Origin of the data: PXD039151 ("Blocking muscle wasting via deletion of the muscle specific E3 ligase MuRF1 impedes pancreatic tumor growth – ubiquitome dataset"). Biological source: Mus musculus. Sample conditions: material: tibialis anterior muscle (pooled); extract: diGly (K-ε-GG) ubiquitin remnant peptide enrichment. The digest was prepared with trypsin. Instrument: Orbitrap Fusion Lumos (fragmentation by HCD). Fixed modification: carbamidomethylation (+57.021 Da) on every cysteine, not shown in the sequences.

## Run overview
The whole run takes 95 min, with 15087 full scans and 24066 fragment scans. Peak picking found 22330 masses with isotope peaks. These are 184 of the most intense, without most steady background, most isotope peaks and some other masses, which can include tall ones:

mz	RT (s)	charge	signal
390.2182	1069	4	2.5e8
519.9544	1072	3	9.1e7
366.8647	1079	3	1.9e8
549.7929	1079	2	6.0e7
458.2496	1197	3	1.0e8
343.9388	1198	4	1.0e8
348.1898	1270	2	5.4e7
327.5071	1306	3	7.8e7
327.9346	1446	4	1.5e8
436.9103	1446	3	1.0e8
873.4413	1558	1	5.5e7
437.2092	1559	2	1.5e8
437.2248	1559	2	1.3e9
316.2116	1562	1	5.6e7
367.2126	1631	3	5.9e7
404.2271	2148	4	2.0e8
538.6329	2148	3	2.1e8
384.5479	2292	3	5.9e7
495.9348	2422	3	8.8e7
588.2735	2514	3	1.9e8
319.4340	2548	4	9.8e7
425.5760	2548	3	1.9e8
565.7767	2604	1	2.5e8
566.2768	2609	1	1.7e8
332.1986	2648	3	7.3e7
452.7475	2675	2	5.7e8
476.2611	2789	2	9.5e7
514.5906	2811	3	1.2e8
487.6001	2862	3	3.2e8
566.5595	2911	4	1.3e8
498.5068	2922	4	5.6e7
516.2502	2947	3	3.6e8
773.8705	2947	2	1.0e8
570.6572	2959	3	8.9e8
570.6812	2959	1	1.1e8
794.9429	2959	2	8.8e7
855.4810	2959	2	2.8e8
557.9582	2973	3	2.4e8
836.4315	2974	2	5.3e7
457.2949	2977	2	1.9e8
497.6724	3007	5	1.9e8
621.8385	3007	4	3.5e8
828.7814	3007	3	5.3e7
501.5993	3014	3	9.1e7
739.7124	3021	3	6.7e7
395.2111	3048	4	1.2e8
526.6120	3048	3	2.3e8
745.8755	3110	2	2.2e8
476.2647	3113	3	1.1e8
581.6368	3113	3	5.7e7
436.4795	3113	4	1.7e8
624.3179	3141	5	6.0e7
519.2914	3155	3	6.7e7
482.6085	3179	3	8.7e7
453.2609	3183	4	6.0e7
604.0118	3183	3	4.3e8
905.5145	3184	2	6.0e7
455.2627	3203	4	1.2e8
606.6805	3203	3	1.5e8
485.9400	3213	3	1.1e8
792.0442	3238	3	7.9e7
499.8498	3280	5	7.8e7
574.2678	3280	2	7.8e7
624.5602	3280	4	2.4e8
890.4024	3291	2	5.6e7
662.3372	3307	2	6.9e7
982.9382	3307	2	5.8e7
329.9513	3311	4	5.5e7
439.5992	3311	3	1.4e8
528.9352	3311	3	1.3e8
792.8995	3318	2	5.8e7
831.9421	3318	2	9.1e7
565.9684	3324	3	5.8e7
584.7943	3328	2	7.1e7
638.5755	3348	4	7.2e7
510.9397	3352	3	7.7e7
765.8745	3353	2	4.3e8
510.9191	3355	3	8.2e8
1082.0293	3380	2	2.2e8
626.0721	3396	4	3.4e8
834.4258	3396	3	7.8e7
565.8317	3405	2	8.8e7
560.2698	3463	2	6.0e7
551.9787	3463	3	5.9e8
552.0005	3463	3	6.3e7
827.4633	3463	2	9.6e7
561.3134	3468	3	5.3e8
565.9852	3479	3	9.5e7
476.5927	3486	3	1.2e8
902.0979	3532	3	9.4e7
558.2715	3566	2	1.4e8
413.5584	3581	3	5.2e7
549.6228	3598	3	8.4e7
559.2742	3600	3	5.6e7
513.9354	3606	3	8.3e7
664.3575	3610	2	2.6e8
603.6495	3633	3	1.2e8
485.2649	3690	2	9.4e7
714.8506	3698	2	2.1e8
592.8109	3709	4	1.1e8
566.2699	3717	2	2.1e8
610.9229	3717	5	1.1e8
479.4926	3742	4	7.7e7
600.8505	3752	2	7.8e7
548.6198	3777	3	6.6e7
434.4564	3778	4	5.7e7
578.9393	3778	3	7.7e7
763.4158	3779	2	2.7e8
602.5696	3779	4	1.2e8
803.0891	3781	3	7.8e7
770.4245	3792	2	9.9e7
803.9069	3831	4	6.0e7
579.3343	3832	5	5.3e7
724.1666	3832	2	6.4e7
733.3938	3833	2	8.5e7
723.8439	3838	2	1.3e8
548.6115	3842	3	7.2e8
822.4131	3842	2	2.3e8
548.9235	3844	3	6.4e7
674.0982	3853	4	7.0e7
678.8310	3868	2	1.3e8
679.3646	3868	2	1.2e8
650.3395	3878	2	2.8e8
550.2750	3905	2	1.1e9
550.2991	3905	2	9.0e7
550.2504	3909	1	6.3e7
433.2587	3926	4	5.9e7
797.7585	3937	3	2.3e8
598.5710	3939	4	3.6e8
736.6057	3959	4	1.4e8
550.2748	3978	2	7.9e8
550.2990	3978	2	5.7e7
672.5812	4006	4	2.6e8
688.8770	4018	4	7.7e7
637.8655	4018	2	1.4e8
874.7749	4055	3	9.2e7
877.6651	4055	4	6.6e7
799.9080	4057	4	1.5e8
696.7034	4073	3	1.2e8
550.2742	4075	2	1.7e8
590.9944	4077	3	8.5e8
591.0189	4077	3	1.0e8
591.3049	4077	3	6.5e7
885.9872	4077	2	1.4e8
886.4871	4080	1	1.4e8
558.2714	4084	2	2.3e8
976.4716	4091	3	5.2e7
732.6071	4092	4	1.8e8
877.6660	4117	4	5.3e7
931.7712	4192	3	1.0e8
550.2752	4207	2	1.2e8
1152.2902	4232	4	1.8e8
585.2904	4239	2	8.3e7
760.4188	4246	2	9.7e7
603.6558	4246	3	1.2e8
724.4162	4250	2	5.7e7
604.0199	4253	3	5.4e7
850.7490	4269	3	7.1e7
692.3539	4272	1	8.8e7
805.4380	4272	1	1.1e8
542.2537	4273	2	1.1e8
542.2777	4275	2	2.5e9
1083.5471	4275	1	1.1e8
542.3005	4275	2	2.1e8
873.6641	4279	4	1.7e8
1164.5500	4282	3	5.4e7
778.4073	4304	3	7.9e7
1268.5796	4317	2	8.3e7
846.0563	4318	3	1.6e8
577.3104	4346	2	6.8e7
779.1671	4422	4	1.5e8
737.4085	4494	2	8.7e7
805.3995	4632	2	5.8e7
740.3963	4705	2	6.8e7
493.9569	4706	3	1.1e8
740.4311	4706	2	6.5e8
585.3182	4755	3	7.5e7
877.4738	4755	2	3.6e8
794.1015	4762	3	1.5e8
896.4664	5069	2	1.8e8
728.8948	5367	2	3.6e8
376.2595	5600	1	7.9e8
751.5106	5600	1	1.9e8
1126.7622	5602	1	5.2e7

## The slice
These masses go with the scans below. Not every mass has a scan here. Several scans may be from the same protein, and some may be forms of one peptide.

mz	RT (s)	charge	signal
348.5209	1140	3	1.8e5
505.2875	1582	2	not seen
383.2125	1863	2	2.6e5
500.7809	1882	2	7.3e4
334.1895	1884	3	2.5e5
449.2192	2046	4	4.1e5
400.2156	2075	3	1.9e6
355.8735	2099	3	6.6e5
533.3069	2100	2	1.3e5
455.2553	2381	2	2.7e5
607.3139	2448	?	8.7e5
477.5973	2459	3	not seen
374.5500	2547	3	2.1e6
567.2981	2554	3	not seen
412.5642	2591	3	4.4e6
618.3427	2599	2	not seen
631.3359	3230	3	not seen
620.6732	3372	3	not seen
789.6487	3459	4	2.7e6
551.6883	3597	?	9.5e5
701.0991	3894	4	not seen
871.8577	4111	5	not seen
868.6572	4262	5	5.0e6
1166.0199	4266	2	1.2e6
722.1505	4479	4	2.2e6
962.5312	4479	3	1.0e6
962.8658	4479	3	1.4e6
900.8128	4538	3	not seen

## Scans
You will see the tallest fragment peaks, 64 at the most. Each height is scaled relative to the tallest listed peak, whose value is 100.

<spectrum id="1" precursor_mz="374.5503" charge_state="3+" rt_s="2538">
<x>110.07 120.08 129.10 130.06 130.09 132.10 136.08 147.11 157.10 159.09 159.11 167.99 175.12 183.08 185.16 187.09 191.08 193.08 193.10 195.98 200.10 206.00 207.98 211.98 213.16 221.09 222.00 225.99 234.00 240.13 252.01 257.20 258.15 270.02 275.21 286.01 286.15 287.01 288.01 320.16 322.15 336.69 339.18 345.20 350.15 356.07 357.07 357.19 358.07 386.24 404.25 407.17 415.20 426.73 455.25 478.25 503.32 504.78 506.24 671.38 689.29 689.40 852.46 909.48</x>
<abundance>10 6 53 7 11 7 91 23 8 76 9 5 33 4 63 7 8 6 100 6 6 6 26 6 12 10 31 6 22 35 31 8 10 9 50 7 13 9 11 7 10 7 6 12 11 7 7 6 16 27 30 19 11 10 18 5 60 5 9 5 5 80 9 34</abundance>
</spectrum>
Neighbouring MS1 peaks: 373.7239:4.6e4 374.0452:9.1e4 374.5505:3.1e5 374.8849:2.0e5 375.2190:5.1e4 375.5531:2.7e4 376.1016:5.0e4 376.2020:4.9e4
Marked peaks:
y1-H2O+: 129.10
y1-NH3+: 130.09
imm Y: 136.08
y1+: 147.11
internal VG: 157.10
imm W: 159.09
a2+: 185.16
internal GY-CO: 193.10
b2+: 213.16
internal GY: 221.09
y2-H2O+: 257.20
y2+: 275.21
internal WV: 286.15
internal VGY: 320.16
internal YW-CO: 322.15
y5-NH3++: 336.69
y5++: 345.20
internal YW: 350.15
y3-H2O+: 386.24
y3+: 404.25
internal GYW: 407.17
internal WVE: 415.20
y6++: 426.73
y7++: 455.25
y4+: 503.32
y8++: 504.78
internal VGYW: 506.24
y5-H2O+: 671.38
y5+: 689.40
y6+: 852.46
y7+: 909.48
Call: IVGYWVEKK (high, 99%)

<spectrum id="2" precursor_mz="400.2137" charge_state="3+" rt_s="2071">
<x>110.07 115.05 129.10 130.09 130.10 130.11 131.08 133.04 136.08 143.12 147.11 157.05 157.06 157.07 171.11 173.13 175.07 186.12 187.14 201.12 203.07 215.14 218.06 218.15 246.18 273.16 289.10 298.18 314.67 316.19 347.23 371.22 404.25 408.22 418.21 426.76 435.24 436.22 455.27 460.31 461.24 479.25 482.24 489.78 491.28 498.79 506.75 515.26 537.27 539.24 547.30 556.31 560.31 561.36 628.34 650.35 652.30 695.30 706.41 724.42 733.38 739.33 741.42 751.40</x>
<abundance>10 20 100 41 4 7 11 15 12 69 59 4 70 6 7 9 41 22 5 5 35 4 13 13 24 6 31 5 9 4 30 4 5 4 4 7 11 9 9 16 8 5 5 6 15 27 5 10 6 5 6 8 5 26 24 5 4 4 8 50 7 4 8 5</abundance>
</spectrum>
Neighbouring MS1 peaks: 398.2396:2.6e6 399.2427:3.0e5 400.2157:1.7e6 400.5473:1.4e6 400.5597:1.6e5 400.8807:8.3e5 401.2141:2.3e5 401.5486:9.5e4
Marked peaks:
y1-H2O+: 129.10
y1-NH3+: 130.09
imm Y: 136.08
y1+: 147.11
internal TV-CO: 173.13
a2+: 175.07
internal GK: 186.12
internal TL-CO: 187.14
internal TV: 201.12
b2+: 203.07
internal TL: 215.14
y2+: 246.18
internal SGK: 273.16
internal TLT-H2O: 298.18
internal TLT: 316.19
y3+: 347.23
y7++: 426.76
internal SGKY: 436.22
y8++: 455.27
y4+: 460.31
internal YTLT: 479.25
y9-H2O++: 489.78
y9++: 498.79
y10-H2O++: 547.30
y10++: 556.31
y5+: 561.36
y6-H2O+: 706.41
y6+: 724.42
b7+: 739.33
Call: SDSGKYTLTVK (high, 99%)
Probably mixed in: GLCGAIHSSVAK, 3+, precursor 400.54. Ions: b2+ 171.11, y2+ 218.15, y4+ 404.25, y5+ 491.28, y6+ 628.34, y7+ 741.42

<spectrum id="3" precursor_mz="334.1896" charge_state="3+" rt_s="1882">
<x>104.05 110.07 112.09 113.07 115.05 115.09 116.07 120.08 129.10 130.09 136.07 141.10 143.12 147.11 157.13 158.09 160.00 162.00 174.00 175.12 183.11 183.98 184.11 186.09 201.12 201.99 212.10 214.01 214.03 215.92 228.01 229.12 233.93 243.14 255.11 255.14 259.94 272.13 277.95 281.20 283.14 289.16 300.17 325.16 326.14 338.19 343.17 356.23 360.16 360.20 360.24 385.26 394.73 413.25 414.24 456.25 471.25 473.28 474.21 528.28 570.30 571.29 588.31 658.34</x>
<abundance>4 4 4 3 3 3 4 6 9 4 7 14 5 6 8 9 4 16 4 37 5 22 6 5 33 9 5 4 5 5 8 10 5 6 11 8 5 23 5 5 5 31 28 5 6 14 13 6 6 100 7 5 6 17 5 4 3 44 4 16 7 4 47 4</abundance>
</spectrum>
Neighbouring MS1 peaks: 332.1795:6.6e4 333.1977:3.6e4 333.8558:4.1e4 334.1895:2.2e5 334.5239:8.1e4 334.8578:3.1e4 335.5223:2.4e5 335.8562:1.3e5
Marked peaks:
imm R-NH3: 112.09
y1-NH3+: 158.09
y1+: 175.12
internal AN: 186.09
internal ID-CO: 201.12
internal ID: 229.12
y2-NH3+: 272.13
b2-NH3+: 283.14
y2+: 289.16
b2+: 300.17
y3-NH3+: 343.17
y3+: 360.20
a3+: 385.26
b3+: 413.25
y4-NH3+: 456.25
y4+: 473.28
b4+: 528.28
y5-H2O+: 570.30
y5-NH3+: 571.29
y5+: 588.31
Call: K[+114.0429]GIDLANR (high, 99%)

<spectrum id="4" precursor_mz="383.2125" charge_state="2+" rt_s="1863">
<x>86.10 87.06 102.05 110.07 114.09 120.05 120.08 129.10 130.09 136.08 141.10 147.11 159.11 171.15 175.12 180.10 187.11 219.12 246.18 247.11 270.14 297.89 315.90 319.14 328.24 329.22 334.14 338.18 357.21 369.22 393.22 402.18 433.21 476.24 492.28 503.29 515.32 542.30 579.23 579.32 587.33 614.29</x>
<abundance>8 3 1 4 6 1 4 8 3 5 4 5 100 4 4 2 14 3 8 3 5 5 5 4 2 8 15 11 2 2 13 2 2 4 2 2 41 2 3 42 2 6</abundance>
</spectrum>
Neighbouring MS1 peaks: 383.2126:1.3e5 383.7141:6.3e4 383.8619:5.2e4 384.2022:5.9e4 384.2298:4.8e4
Marked peaks:
y1-H2O+: 129.10
y1-NH3+: 130.09
y1+: 147.11
a2+: 159.11
b2+: 187.11
internal VM[+15.9949]-CO: 219.12
y2+: 246.18
internal VM[+15.9949]: 247.11
y3-CH4SO+: 329.22
internal SVM[+15.9949]: 334.14
y3+: 393.22
internal VSVM[+15.9949]: 433.21
y4+: 492.28
y5-CH4SO+: 515.32
y5+: 579.32
Call: SVSVM[+15.9949]VK (high, 99%)

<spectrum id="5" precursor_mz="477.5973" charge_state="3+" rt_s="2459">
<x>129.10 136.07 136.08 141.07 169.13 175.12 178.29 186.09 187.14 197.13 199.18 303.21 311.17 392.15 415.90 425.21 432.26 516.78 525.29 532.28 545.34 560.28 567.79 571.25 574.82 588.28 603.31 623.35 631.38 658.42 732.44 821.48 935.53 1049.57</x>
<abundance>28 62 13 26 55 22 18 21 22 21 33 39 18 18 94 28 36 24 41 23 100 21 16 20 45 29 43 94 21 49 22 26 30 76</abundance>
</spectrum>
Marked peaks:
imm Y: 136.07
internal PV-CO: 169.13
y1+: 175.12
b3+: 186.09
internal PV: 197.13
y2+: 303.21
internal PVN: 311.17
internal NNY: 392.15
y10+++: 415.90
internal PVNN: 425.21
y3+: 432.26
y8-NH3++: 516.78
y8++: 525.29
y4+: 545.34
y9++: 574.82
y10++: 623.35
y5+: 658.42
y6+: 821.48
y7+: 935.53
y8+: 1049.57
Call: GGAPVNNYIIEKR (high, 99%)

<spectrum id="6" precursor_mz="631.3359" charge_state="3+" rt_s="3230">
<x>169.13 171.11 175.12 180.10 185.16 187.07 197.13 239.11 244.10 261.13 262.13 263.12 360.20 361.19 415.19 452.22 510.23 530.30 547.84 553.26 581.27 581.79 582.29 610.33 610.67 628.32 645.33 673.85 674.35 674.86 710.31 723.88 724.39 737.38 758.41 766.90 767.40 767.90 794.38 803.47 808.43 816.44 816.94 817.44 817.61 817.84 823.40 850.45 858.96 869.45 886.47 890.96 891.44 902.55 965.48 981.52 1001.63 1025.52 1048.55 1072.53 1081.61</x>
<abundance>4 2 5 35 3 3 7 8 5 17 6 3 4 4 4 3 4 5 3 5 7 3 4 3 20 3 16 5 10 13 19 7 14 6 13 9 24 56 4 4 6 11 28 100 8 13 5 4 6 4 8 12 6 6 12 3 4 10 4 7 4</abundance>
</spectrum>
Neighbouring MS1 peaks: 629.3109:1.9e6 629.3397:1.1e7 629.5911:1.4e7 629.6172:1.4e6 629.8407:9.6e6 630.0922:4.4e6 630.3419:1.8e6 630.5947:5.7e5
Marked peaks:
b2-CH4SO+: 197.13
b2+: 261.13
b3+: 360.20
y3+: 452.22
y4+: 553.26
y12++: 673.85
y14++: 766.90
y15++: 816.44
Call: LM[+15.9949]VSVSGRPSPVITW[+31.9898]SK (very low, 35%)

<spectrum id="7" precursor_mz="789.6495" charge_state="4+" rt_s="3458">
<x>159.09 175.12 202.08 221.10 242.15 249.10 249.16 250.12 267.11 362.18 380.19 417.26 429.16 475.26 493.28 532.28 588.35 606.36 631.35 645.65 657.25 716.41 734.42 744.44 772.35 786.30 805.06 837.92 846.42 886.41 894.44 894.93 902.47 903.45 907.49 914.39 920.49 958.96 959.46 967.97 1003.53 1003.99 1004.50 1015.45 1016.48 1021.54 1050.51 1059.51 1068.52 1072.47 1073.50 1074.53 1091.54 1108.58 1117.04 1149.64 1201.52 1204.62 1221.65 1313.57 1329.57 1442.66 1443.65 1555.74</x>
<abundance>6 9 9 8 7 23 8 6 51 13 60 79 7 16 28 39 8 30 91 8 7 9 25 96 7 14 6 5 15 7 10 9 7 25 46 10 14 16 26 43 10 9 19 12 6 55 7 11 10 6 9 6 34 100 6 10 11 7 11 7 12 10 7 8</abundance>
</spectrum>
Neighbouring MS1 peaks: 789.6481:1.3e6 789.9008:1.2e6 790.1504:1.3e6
Marked peaks:
imm W: 159.09
y1+: 175.12
internal SN: 202.08
internal IQ: 242.15
b2-H2O+: 249.10
b2+: 267.11
b3-H2O+: 362.18
b3+: 380.19
y2+: 417.26
internal PESD: 429.16
b4-H2O+: 475.26
b4+: 493.28
y3+: 532.28
b5-H2O+: 588.35
b5+: 606.36
y4+: 631.35
b17+++: 645.65
b6-H2O+: 716.41
b6+: 734.42
y5+: 744.44
b15-NH3++: 837.92
b15++: 846.42
b16-H2O++: 894.44
b16-NH3++: 894.93
b7-H2O+: 902.47
b16++: 903.45
y6+: 907.49
b7+: 920.49
b17-H2O++: 958.96
b17-NH3++: 959.46
b17++: 967.97
b8-H2O+: 1003.53
y17++: 1003.99
b8-NH3+: 1004.50
b8+: 1021.54
b19-NH3++: 1059.51
y8-NH3+: 1091.54
y8+: 1108.58
b9+: 1149.64
y9-NH3+: 1204.62
y9+: 1221.65
Call: EHIIIQWTKPESDGGNEISNYLVDK[+114.0429]R (high, 99%)

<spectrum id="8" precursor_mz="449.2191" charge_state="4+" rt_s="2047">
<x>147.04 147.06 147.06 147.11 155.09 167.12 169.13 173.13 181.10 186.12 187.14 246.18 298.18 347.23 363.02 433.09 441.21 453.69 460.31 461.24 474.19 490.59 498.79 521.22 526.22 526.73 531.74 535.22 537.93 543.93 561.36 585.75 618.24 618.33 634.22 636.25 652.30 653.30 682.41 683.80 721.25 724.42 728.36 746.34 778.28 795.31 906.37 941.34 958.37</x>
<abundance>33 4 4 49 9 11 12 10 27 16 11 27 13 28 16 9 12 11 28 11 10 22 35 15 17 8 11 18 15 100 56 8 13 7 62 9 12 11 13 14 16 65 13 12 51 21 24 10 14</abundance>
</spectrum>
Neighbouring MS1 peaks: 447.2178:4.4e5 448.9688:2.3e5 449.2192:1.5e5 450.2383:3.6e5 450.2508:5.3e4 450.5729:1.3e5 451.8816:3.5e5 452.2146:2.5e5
Marked peaks:
y1+: 147.11
internal GK: 186.12
y2+: 246.18
y3+: 347.23
y4+: 460.31
internal DRSD: 474.19
y13+++: 490.59
y9++: 498.79
b9-H2O++: 526.22
b9++: 535.22
y14+++: 543.93
y5+: 561.36
y6+: 724.42
b8+: 941.34
Call: YCDRSDSGKYTLTVK as its M+1 isotope (high, 99%)

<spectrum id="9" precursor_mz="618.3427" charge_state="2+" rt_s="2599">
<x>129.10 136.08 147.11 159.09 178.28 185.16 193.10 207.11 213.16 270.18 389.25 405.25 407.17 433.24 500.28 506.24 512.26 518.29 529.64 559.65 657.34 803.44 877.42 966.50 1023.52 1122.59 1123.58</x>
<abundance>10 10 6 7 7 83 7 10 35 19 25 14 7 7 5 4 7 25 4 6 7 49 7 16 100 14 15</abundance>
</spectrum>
Against scan 1, the neutral mass is about 114.04 Da heavier. Recurring here: scan 1's b2+ and y1+. Moved by the same mass: that scan's y2+ to 389.25, y3+ to 518.29, y5+ to 803.44, y6+ to 966.50, y7+ to 1023.52.
Marked peaks:
y1-H2O+: 129.10
imm Y: 136.08
y1+: 147.11
imm W: 159.09
a2+: 185.16
b2+: 213.16
b3+: 270.18
y2+: 389.25
a4+: 405.25
internal GYW: 407.17
b4+: 433.24
y3-H2O+: 500.28
internal VGYW: 506.24
y7++: 512.26
y3+: 518.29
internal WVEK[+114.0429]: 657.34
y5+: 803.44
y6+: 966.50
y7+: 1023.52
y8+: 1122.59
Call: IVGYWVEK[+114.0429]K (high, 99%)

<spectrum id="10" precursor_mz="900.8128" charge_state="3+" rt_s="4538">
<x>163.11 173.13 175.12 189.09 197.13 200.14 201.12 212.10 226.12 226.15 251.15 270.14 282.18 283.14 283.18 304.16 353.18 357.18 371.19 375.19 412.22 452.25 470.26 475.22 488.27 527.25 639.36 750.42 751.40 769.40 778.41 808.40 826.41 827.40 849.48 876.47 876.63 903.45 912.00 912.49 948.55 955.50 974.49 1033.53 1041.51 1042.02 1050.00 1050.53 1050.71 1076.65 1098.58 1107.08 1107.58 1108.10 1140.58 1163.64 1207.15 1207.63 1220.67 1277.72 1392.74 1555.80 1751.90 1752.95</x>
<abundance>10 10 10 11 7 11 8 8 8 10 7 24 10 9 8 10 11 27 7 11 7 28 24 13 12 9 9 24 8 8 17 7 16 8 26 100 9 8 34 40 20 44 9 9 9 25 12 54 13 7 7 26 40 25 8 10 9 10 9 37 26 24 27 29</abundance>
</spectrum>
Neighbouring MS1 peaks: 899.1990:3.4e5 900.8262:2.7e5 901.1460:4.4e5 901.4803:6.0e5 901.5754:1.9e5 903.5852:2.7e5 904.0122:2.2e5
Marked peaks:
internal TV-CO: 173.13
y1+: 175.12
b2+: 189.09
internal PV: 197.13
internal TV: 201.12
b3-H2O+: 270.14
y2+: 304.16
b4-H2O+: 357.18
b4+: 375.19
b5-H2O+: 470.26
internal PVYD: 475.22
b5+: 488.27
y12++: 639.36
y6+: 750.42
y14-H2O++: 769.40
y14++: 778.41
y7+: 849.48
y16++: 876.47
y17++: 912.00
y8+: 948.55
y18++: 955.50
y19-NH3++: 1042.02
y19++: 1050.53
y9+: 1076.65
y20-NH3++: 1098.58
y20++: 1107.08
y20++ iso1: 1107.58
y21++: 1163.64
y22++: 1207.15
y12+: 1277.72
y13+: 1392.74
y14+: 1555.80
y16+: 1751.90
Call: STVSLIW[+3.9949]SAPVYDGGSKVVGYIIER (fairly high, 90%)

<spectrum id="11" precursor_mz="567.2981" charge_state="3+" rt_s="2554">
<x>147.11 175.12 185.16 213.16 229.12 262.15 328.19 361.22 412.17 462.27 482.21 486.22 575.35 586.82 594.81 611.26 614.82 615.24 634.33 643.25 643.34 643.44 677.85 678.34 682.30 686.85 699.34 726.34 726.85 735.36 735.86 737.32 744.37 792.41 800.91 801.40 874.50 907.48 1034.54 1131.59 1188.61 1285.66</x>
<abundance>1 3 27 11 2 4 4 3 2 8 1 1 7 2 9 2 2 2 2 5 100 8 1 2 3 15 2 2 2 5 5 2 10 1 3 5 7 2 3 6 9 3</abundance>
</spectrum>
Marked peaks:
y1+: 175.12
a2+: 185.16
b2+: 213.16
internal LD: 229.12
y2+: 262.15
b3+: 328.19
y3+: 361.22
internal PGPC: 412.17
y4+: 462.27
y5+: 575.35
y10++: 594.81
y11-H2O++: 634.33
y11++: 643.34
y12-H2O++: 677.85
y12-NH3++: 678.34
y12++: 686.85
y13-H2O++: 735.36
y13-NH3++: 735.86
y13++: 744.37
y14++: 800.91
y7+: 874.50
y8+: 1034.54
y9+: 1131.59
y10+: 1188.61
y11+: 1285.66
Call: VLDSPGPCGK[+114.0429]LTVSR (high, 99%)

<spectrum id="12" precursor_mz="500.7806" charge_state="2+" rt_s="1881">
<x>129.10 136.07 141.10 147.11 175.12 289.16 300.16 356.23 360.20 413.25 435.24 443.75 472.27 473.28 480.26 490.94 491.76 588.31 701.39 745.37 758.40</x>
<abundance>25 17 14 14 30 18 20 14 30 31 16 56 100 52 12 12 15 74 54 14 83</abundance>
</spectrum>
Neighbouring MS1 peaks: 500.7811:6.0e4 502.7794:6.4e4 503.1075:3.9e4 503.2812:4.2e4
The same neutral mass as scan 3, in a different charge state and at about the same time. Recurring here: that scan's b2+, b3+, y1+, y2+, y3+, y4+ and y5+.
Marked peaks:
y1+: 175.12
y2+: 289.16
b2+: 300.16
y3+: 360.20
b3+: 413.25
y4+: 473.28
y5+: 588.31
y6+: 701.39
y7+: 758.40
Call: K[+114.0429]GIDLANR (high, 99%)

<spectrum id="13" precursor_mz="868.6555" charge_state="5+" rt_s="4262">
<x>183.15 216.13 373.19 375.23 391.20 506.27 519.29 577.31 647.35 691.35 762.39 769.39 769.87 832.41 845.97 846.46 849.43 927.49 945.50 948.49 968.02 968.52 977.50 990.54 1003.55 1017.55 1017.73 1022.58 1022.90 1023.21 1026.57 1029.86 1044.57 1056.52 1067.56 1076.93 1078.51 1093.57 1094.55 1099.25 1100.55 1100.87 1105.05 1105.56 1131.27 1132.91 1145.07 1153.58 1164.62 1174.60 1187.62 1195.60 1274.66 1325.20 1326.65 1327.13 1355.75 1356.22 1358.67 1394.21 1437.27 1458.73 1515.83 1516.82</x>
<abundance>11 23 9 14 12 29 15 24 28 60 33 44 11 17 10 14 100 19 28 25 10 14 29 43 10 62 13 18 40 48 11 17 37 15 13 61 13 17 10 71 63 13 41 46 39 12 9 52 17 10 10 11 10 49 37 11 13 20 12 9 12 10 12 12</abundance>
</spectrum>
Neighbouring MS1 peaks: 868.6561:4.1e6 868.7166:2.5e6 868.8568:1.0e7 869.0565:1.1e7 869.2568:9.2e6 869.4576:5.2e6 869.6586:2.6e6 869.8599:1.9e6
Marked peaks:
internal SK: 216.13
b4-H2O+: 373.19
y3+: 375.23
b4+: 391.20
y4+: 506.27
b5+: 519.29
y5+: 577.31
internal PIVAEH: 647.35
y6+: 691.35
y7+: 762.39
y21+++: 769.39
y8-NH3+: 832.41
b16++: 845.97
b16++ iso1: 846.46
y8+: 849.43
b9-H2O+: 927.49
b9+: 945.50
y9+: 948.49
b18++: 968.02
b18++ iso1: 968.52
y17++: 977.50
b19++: 1017.55
b10-H2O+: 1026.57
b10+: 1044.57
y19++: 1056.52
b30+++: 1076.93
y10-NH3+: 1094.55
y30+++: 1099.25
y20++: 1105.05
b31+++: 1131.27
y21-NH3++: 1145.07
y21++: 1153.58
y24++: 1325.20
Call: FGVSKPLESVPIVAEHPFVPPSAPTRPEVYYVSANAMSIR (fairly high, 90%)

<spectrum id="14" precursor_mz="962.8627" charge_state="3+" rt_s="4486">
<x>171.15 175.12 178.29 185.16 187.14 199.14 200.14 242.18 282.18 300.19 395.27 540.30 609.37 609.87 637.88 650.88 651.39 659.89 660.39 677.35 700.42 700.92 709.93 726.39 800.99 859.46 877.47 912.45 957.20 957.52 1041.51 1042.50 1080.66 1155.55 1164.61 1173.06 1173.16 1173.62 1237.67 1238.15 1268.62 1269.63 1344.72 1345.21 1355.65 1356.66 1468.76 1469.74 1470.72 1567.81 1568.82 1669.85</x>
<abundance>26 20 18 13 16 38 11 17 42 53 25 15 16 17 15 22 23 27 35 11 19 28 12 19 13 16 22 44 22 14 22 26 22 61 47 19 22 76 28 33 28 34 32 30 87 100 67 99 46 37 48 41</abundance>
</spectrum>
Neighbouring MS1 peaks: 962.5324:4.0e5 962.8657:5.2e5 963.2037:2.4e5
Marked peaks: none made
Call: unidentified

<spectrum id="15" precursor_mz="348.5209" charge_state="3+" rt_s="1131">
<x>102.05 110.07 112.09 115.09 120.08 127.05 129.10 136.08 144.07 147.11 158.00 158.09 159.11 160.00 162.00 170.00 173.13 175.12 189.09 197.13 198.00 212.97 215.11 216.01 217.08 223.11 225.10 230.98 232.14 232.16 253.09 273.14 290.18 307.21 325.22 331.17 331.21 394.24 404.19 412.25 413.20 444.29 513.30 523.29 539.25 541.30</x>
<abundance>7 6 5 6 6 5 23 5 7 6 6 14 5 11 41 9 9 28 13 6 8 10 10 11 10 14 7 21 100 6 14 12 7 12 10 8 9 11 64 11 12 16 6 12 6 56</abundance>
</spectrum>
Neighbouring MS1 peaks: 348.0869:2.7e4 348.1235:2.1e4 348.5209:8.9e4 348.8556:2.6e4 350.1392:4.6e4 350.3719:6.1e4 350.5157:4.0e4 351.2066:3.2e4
Marked peaks:
imm E: 102.05
imm R-NH3: 112.09
y1-NH3+: 158.09
y1+: 175.12
internal SE-CO: 189.09
internal PV: 197.13
y2-NH3+: 215.11
internal SE: 217.08
y2+: 232.14
b3-H2O+: 307.21
b3+: 325.22
b4-H2O+: 394.24
y4+: 404.19
b4+: 412.25
internal PVSE: 413.20
a5+: 513.30
b5-H2O+: 523.29
b5+: 541.30
Call: KPVSEVGDGR (high, 99%)

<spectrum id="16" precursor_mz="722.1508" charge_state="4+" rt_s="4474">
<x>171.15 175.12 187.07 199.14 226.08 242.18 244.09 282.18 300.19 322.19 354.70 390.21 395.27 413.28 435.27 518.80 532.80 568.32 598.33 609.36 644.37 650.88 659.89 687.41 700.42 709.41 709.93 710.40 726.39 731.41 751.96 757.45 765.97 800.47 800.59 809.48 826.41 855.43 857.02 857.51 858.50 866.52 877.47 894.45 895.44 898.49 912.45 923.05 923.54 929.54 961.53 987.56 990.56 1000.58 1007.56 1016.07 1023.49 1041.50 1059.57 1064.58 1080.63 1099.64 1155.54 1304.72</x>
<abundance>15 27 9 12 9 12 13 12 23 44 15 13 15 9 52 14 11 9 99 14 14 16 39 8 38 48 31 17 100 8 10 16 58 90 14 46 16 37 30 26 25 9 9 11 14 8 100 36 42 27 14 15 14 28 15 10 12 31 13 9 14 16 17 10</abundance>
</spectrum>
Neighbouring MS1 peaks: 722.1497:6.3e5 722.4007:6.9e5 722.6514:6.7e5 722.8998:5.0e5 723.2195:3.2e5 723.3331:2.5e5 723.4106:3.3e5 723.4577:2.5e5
Marked peaks:
a2+: 171.15
y1+: 175.12
internal EG: 187.07
b2+: 199.14
internal NE-H2O: 226.08
internal LK: 242.18
internal NE: 244.09
b3-H2O+: 282.18
b3+: 300.19
y2+: 322.19
b4-H2O+: 395.27
b4+: 413.28
y3+: 435.27
y4+: 598.33
b11++: 609.36
b12-H2O++: 650.88
b12++: 659.89
b13-H2O++: 700.42
b13++: 709.41
y5+: 726.39
b14-NH3++: 757.45
b14++: 765.97
b15-H2O++: 800.47
b15++: 809.48
y14-NH3++: 826.41
y6+: 855.43
b16-H2O++: 857.02
b16-NH3++: 857.51
y7-H2O+: 894.45
y7-NH3+: 895.44
y7+: 912.45
b17++: 923.05
b18++: 987.56
b19-NH3++: 1007.56
b19++: 1016.07
y8-H2O+: 1023.49
y8+: 1041.50
y9+: 1155.54
Call: VVTLKPTVLEHTVISLNEGEQYLFR (high, 99%)

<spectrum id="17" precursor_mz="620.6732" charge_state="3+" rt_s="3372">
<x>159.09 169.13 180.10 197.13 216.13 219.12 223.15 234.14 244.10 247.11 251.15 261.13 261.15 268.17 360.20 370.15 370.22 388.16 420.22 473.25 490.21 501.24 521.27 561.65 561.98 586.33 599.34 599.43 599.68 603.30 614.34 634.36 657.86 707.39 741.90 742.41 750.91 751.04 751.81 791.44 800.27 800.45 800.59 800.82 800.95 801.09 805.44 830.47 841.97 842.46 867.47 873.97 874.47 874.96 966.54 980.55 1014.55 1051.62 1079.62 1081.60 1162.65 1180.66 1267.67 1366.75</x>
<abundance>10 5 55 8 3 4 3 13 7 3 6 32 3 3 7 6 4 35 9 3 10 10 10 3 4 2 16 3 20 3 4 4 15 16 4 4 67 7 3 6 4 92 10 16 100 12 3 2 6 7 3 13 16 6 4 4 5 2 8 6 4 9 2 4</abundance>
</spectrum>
Marked peaks:
imm W: 159.09
b2-CH4SO+: 197.13
y2-H2O+: 216.13
internal M[+15.9949]V-CO: 219.12
y2+: 234.14
internal M[+15.9949]V: 247.11
b2+: 261.13
b3+: 360.20
y3+: 420.22
y4+: 521.27
p-CH4SO+++: 599.34
p-CH4SO+++ iso1: 599.68
y11++: 614.34
y5+: 634.36
y12++: 657.86
y13++: 707.39
y14-H2O++: 741.90
y14-NH3++: 742.41
y14++: 750.91
y15-H2O++: 791.44
y15++: 800.45
y15++ iso1: 800.95
y7+: 830.47
y16-CH4SO++: 841.97
y16-CH4SO++ iso1: 842.46
y16++: 873.97
y16++ iso1: 874.47
b10-CH4SO+: 966.54
y9+: 1014.55
b12-CH4SO+: 1162.65
Call: LM[+15.9949]VSVSGRPSPVITWSK (high, 99%)

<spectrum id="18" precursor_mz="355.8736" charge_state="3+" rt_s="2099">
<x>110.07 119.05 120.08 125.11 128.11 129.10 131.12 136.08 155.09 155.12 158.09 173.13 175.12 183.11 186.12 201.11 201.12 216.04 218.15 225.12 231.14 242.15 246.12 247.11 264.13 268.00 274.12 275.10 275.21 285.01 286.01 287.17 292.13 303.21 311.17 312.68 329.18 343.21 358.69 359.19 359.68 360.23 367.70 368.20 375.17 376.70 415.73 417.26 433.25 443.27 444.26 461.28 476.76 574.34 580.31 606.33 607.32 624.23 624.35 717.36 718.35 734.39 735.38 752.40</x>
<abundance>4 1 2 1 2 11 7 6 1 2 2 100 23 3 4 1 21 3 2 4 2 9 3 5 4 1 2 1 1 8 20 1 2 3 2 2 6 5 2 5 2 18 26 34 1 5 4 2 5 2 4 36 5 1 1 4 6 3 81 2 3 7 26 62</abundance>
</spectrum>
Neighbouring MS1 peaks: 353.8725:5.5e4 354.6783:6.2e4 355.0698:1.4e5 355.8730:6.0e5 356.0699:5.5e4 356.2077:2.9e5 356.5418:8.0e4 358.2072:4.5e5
Marked peaks:
imm Y: 136.08
y1-NH3+: 158.09
a2+: 173.13
y1+: 175.12
b2-H2O+: 183.11
internal GK: 186.12
b2+: 201.12
y4++: 231.14
internal LQ: 242.15
internal QY-CO: 264.13
internal TGK: 287.17
internal QY: 292.13
y2+: 303.21
internal SLQ-H2O: 311.17
y5++: 312.68
internal SLQ: 329.18
y3-NH3+: 343.21
y3+: 360.23
y6-H2O++: 367.70
y6-NH3++: 368.20
y6++: 376.70
y7++: 433.25
y4-H2O+: 443.27
y4-NH3+: 444.26
y4+: 461.28
y8++: 476.76
y5-H2O+: 606.33
y5-NH3+: 607.32
y5+: 624.35
y6-H2O+: 734.39
y6-NH3+: 735.38
y6+: 752.40
Call: ISLQYTGKR (high, 99%)

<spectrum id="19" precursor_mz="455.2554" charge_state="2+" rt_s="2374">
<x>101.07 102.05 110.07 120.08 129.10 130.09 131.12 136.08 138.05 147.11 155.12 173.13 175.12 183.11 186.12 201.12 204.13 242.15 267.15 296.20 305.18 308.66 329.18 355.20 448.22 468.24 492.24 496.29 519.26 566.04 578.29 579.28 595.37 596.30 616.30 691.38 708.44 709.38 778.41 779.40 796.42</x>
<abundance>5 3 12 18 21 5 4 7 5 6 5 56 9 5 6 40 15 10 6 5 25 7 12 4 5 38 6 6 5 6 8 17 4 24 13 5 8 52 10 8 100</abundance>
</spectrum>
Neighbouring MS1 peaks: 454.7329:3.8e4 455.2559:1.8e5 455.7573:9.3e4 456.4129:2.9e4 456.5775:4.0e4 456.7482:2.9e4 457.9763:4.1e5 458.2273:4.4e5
Compared with scan 18, the neutral mass is about 156.10 Da lighter. Recurring here: scan 18's b2+. Moved by the same mass: that scan's y2+ to 147.11 (y1+ here), y3+ to 204.13 (y2+ here), y4+ to 305.18 (y3+ here), y5+ to 468.24 (y4+ here), y6+ to 596.30 (y5+ here).
Marked peaks:
imm Q: 101.07
y1-H2O+: 129.10
y1-NH3+: 130.09
imm Y: 136.08
y1+: 147.11
a2+: 173.13
b2-H2O+: 183.11
y2-H2O+: 186.12
b2+: 201.12
y2+: 204.13
internal LQ: 242.15
b3-H2O+: 296.20
y3+: 305.18
internal SLQ: 329.18
y6++: 355.20
y4+: 468.24
internal SLQY: 492.24
y5-H2O+: 578.29
y5-NH3+: 579.28
y5+: 596.30
y6-H2O+: 691.38
y6+: 709.38
y7-H2O+: 778.41
y7+: 796.42
Call: ISLQYTGK (high, 99%)

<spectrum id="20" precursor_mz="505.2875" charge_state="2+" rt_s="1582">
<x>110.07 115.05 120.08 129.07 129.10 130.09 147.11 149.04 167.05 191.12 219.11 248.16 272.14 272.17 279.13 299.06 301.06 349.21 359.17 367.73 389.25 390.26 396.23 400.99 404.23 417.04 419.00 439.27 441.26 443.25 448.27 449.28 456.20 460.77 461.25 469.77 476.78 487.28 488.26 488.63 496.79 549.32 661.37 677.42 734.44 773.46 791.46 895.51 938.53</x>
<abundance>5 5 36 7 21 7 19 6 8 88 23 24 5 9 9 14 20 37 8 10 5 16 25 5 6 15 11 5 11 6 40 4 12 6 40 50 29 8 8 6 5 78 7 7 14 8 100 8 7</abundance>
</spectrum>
Marked peaks:
imm F: 120.08
y1-H2O+: 129.10
y1-NH3+: 130.09
y1+: 147.11
a2+: 191.12
b2+: 219.11
y2+: 248.16
y3+: 349.21
y6++: 396.23
y7-H2O++: 460.77
b3+: 461.25
y7++: 469.77
y5+: 549.32
b5+: 661.37
y6-H2O+: 773.46
y6+: 791.46
y7+: 938.53
Call: AFK[+114.0429]TVTTK (high, 99%)

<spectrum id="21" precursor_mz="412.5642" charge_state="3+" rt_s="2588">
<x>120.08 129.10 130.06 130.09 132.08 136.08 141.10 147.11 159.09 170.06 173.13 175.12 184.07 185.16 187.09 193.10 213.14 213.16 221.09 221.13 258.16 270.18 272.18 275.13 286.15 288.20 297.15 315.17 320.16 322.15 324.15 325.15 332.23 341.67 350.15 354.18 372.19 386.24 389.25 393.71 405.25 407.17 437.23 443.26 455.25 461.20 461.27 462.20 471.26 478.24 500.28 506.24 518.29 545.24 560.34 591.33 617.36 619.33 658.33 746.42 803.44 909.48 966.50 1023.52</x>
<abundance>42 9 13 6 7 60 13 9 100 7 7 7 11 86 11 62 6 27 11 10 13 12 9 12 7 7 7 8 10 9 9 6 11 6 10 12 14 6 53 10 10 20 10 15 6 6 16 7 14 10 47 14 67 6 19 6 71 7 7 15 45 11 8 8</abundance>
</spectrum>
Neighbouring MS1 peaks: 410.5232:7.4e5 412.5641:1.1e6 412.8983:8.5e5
The same neutral mass as scan 9, at another charge and at about the same time. Recurring here: that scan's b2+, b3+, y1+, y2+, y3+, y5+, y6+ and y7+.
Marked peaks:
y1-H2O+: 129.10
y1-NH3+: 130.09
imm Y: 136.08
y1+: 147.11
imm W: 159.09
a2+: 185.16
internal GY-CO: 193.10
b2+: 213.16
internal GY: 221.09
internal WV-CO: 258.16
b3+: 270.18
internal WV: 286.15
internal VGY: 320.16
internal YW-CO: 322.15
internal YW: 350.15
internal EK[+114.0429]-H2O: 354.18
internal EK[+114.0429]: 372.19
y2+: 389.25
y5-NH3++: 393.71
internal GYW: 407.17
internal VEK[+114.0429]: 471.26
y3-H2O+: 500.28
internal VGYW: 506.24
y3+: 518.29
a5+: 591.33
y4+: 617.36
b5+: 619.33
y5+: 803.44
y6+: 966.50
y7+: 1023.52
Call: IVGYWVEK[+114.0429]K (high, 99%)

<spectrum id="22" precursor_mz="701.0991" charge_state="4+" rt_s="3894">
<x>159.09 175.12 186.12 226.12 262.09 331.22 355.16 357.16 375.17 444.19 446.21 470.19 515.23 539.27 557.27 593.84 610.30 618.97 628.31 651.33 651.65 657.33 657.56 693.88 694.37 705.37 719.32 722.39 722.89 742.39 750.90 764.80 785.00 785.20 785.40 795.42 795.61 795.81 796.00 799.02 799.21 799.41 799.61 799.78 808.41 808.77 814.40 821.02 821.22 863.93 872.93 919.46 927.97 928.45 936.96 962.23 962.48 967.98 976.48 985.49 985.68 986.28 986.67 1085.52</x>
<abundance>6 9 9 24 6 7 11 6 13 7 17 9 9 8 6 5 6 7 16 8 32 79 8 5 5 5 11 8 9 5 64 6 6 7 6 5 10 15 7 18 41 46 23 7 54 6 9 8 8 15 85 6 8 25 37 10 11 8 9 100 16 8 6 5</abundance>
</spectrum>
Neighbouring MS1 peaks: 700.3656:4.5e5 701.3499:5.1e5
Marked peaks:
imm W: 159.09
y1+: 175.12
internal PQ: 226.12
b2+: 262.09
y2+: 331.22
internal PQE: 355.16
b3-H2O+: 357.16
b3+: 375.17
b4+: 446.21
internal PQED: 470.19
y9++: 593.84
y17+++: 657.33
y11++: 693.88
b6+: 719.32
y12++: 722.39
y12++ iso1: 722.89
y13-NH3++: 742.39
y13++: 750.90
y14-H2O++: 799.41
y14++: 808.41
b7-H2O+: 814.40
y15-H2O++: 863.93
y15++: 872.93
y16-NH3++: 928.45
y16++: 936.96
y17-H2O++: 976.48
y17++: 985.49
Call: CTLAWSLPQEDGGAEITHYIVERR (high, 99%)

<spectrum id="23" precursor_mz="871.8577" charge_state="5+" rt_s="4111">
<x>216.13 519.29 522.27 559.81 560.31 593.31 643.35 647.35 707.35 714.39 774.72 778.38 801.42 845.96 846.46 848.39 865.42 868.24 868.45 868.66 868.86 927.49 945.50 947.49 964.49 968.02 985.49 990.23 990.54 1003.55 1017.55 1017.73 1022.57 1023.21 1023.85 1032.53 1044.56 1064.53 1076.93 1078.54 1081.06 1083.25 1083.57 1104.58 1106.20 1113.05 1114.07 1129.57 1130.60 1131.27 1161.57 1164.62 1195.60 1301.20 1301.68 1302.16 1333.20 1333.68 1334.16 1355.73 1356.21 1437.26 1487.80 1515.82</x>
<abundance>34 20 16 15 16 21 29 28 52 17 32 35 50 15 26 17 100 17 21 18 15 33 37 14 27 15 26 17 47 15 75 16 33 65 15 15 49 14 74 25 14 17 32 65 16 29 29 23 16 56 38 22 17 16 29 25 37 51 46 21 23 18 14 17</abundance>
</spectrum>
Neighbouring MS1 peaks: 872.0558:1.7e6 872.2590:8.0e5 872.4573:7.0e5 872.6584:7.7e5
Compared with scan 13, this peptide measures about 16.01 Da heavier. Recurring here: scan 13's b5+, b9+, b10+, b16++, b18++, b19++, b30+++ and b31+++. Moved by the same mass, divided by the ion's charge: that scan's y6+ to 707.35, y8+ to 865.42, y9+ to 964.49, y17++ to 985.49, y19++ to 1064.53.
Marked peaks:
internal SK: 216.13
b5+: 519.29
y4+: 522.27
y5+: 593.31
y6-CH4SO+: 643.35
internal PIVAEH: 647.35
y6+: 707.35
y7-CH4SO+: 714.39
y21+++: 774.72
y7+: 778.38
y8-CH4SO+: 801.42
b16++: 845.96
y8-NH3+: 848.39
y8+: 865.42
p-H2O^5: 868.24
p-NH3^5: 868.45
b9-H2O+: 927.49
b9+: 945.50
y9+: 964.49
b18++: 968.02
y17++: 985.49
b19++: 1017.55
b29+++: 1022.57
y19-CH4SO++: 1032.53
b10+: 1044.56
y19++: 1064.53
b30+++: 1076.93
y20-CH4SO++: 1081.06
y30+++: 1104.58
y20++: 1113.05
y21-CH4SO++: 1129.57
b31+++: 1131.27
y21++: 1161.57
y24++: 1333.20
Call: FGVSKPLESVPIVAEHPFVPPSAPTRPEVYYVSANAM[+15.9949]SIR (fairly high, 90%)

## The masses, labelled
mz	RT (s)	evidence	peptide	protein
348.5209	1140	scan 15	KPVSEVGDGR	Ttn
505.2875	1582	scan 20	AFK[+114.0429]TVTTK	Ttn
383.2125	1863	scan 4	SVSVM[+15.9949]VK	Ttn
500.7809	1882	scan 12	K[+114.0429]GIDLANR	Ttn
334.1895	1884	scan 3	K[+114.0429]GIDLANR	Ttn
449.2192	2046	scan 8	YCDRSDSGKYTLTVK as its M+1 isotope	Ttn
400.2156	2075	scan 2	SDSGKYTLTVK	Ttn
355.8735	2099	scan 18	ISLQYTGKR	Ttn
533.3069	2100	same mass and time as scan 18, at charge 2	ISLQYTGKR	Ttn
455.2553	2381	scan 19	ISLQYTGK	Ttn
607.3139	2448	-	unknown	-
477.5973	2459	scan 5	GGAPVNNYIIEKR	Ttn
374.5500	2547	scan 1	IVGYWVEKK	Ttn
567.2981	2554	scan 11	VLDSPGPCGK[+114.0429]LTVSR	Ttn
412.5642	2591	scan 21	IVGYWVEK[+114.0429]K	Ttn
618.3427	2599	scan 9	IVGYWVEK[+114.0429]K	Ttn
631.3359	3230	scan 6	LM[+15.9949]VSVSGRPSPVITW[+31.9898]SK (only a guess)	Ttn, if the peptide is right
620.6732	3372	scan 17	LM[+15.9949]VSVSGRPSPVITWSK	Ttn
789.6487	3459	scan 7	EHIIIQWTKPESDGGNEISNYLVDK[+114.0429]R	Ttn
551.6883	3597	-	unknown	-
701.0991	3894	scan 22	CTLAWSLPQEDGGAEITHYIVERR	Ttn
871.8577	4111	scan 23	FGVSKPLESVPIVAEHPFVPPSAPTRPEVYYVSANAM[+15.9949]SIR	Ttn
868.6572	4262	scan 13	FGVSKPLESVPIVAEHPFVPPSAPTRPEVYYVSANAMSIR	Ttn
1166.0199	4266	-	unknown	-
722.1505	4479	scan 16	VVTLKPTVLEHTVISLNEGEQYLFR	Ttn
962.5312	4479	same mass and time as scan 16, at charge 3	VVTLKPTVLEHTVISLNEGEQYLFR	Ttn
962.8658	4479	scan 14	unknown	-
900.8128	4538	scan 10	STVSLIW[+3.9949]SAPVYDGGSKVVGYIIER	Ttn

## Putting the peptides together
- Scans 1, 2, 3, 4, 5, 7, 8, 9, 10, 11, 12, 13, 15, 16, 17, 18, 19, 20, 21, 22 and 23: 17 peptides of Titin (Ttn, A2ASS6). These scans cover residues 30610-30649, 30661-30669, 30742-30776, 30883-30891, 30898-30912, 30919-30940, 30946-30969, 31043-31068, 31255-31279, 31354-31366, 31372-31379 and 31473-31497 of its 35213 residues. Scan 6 may belong here too.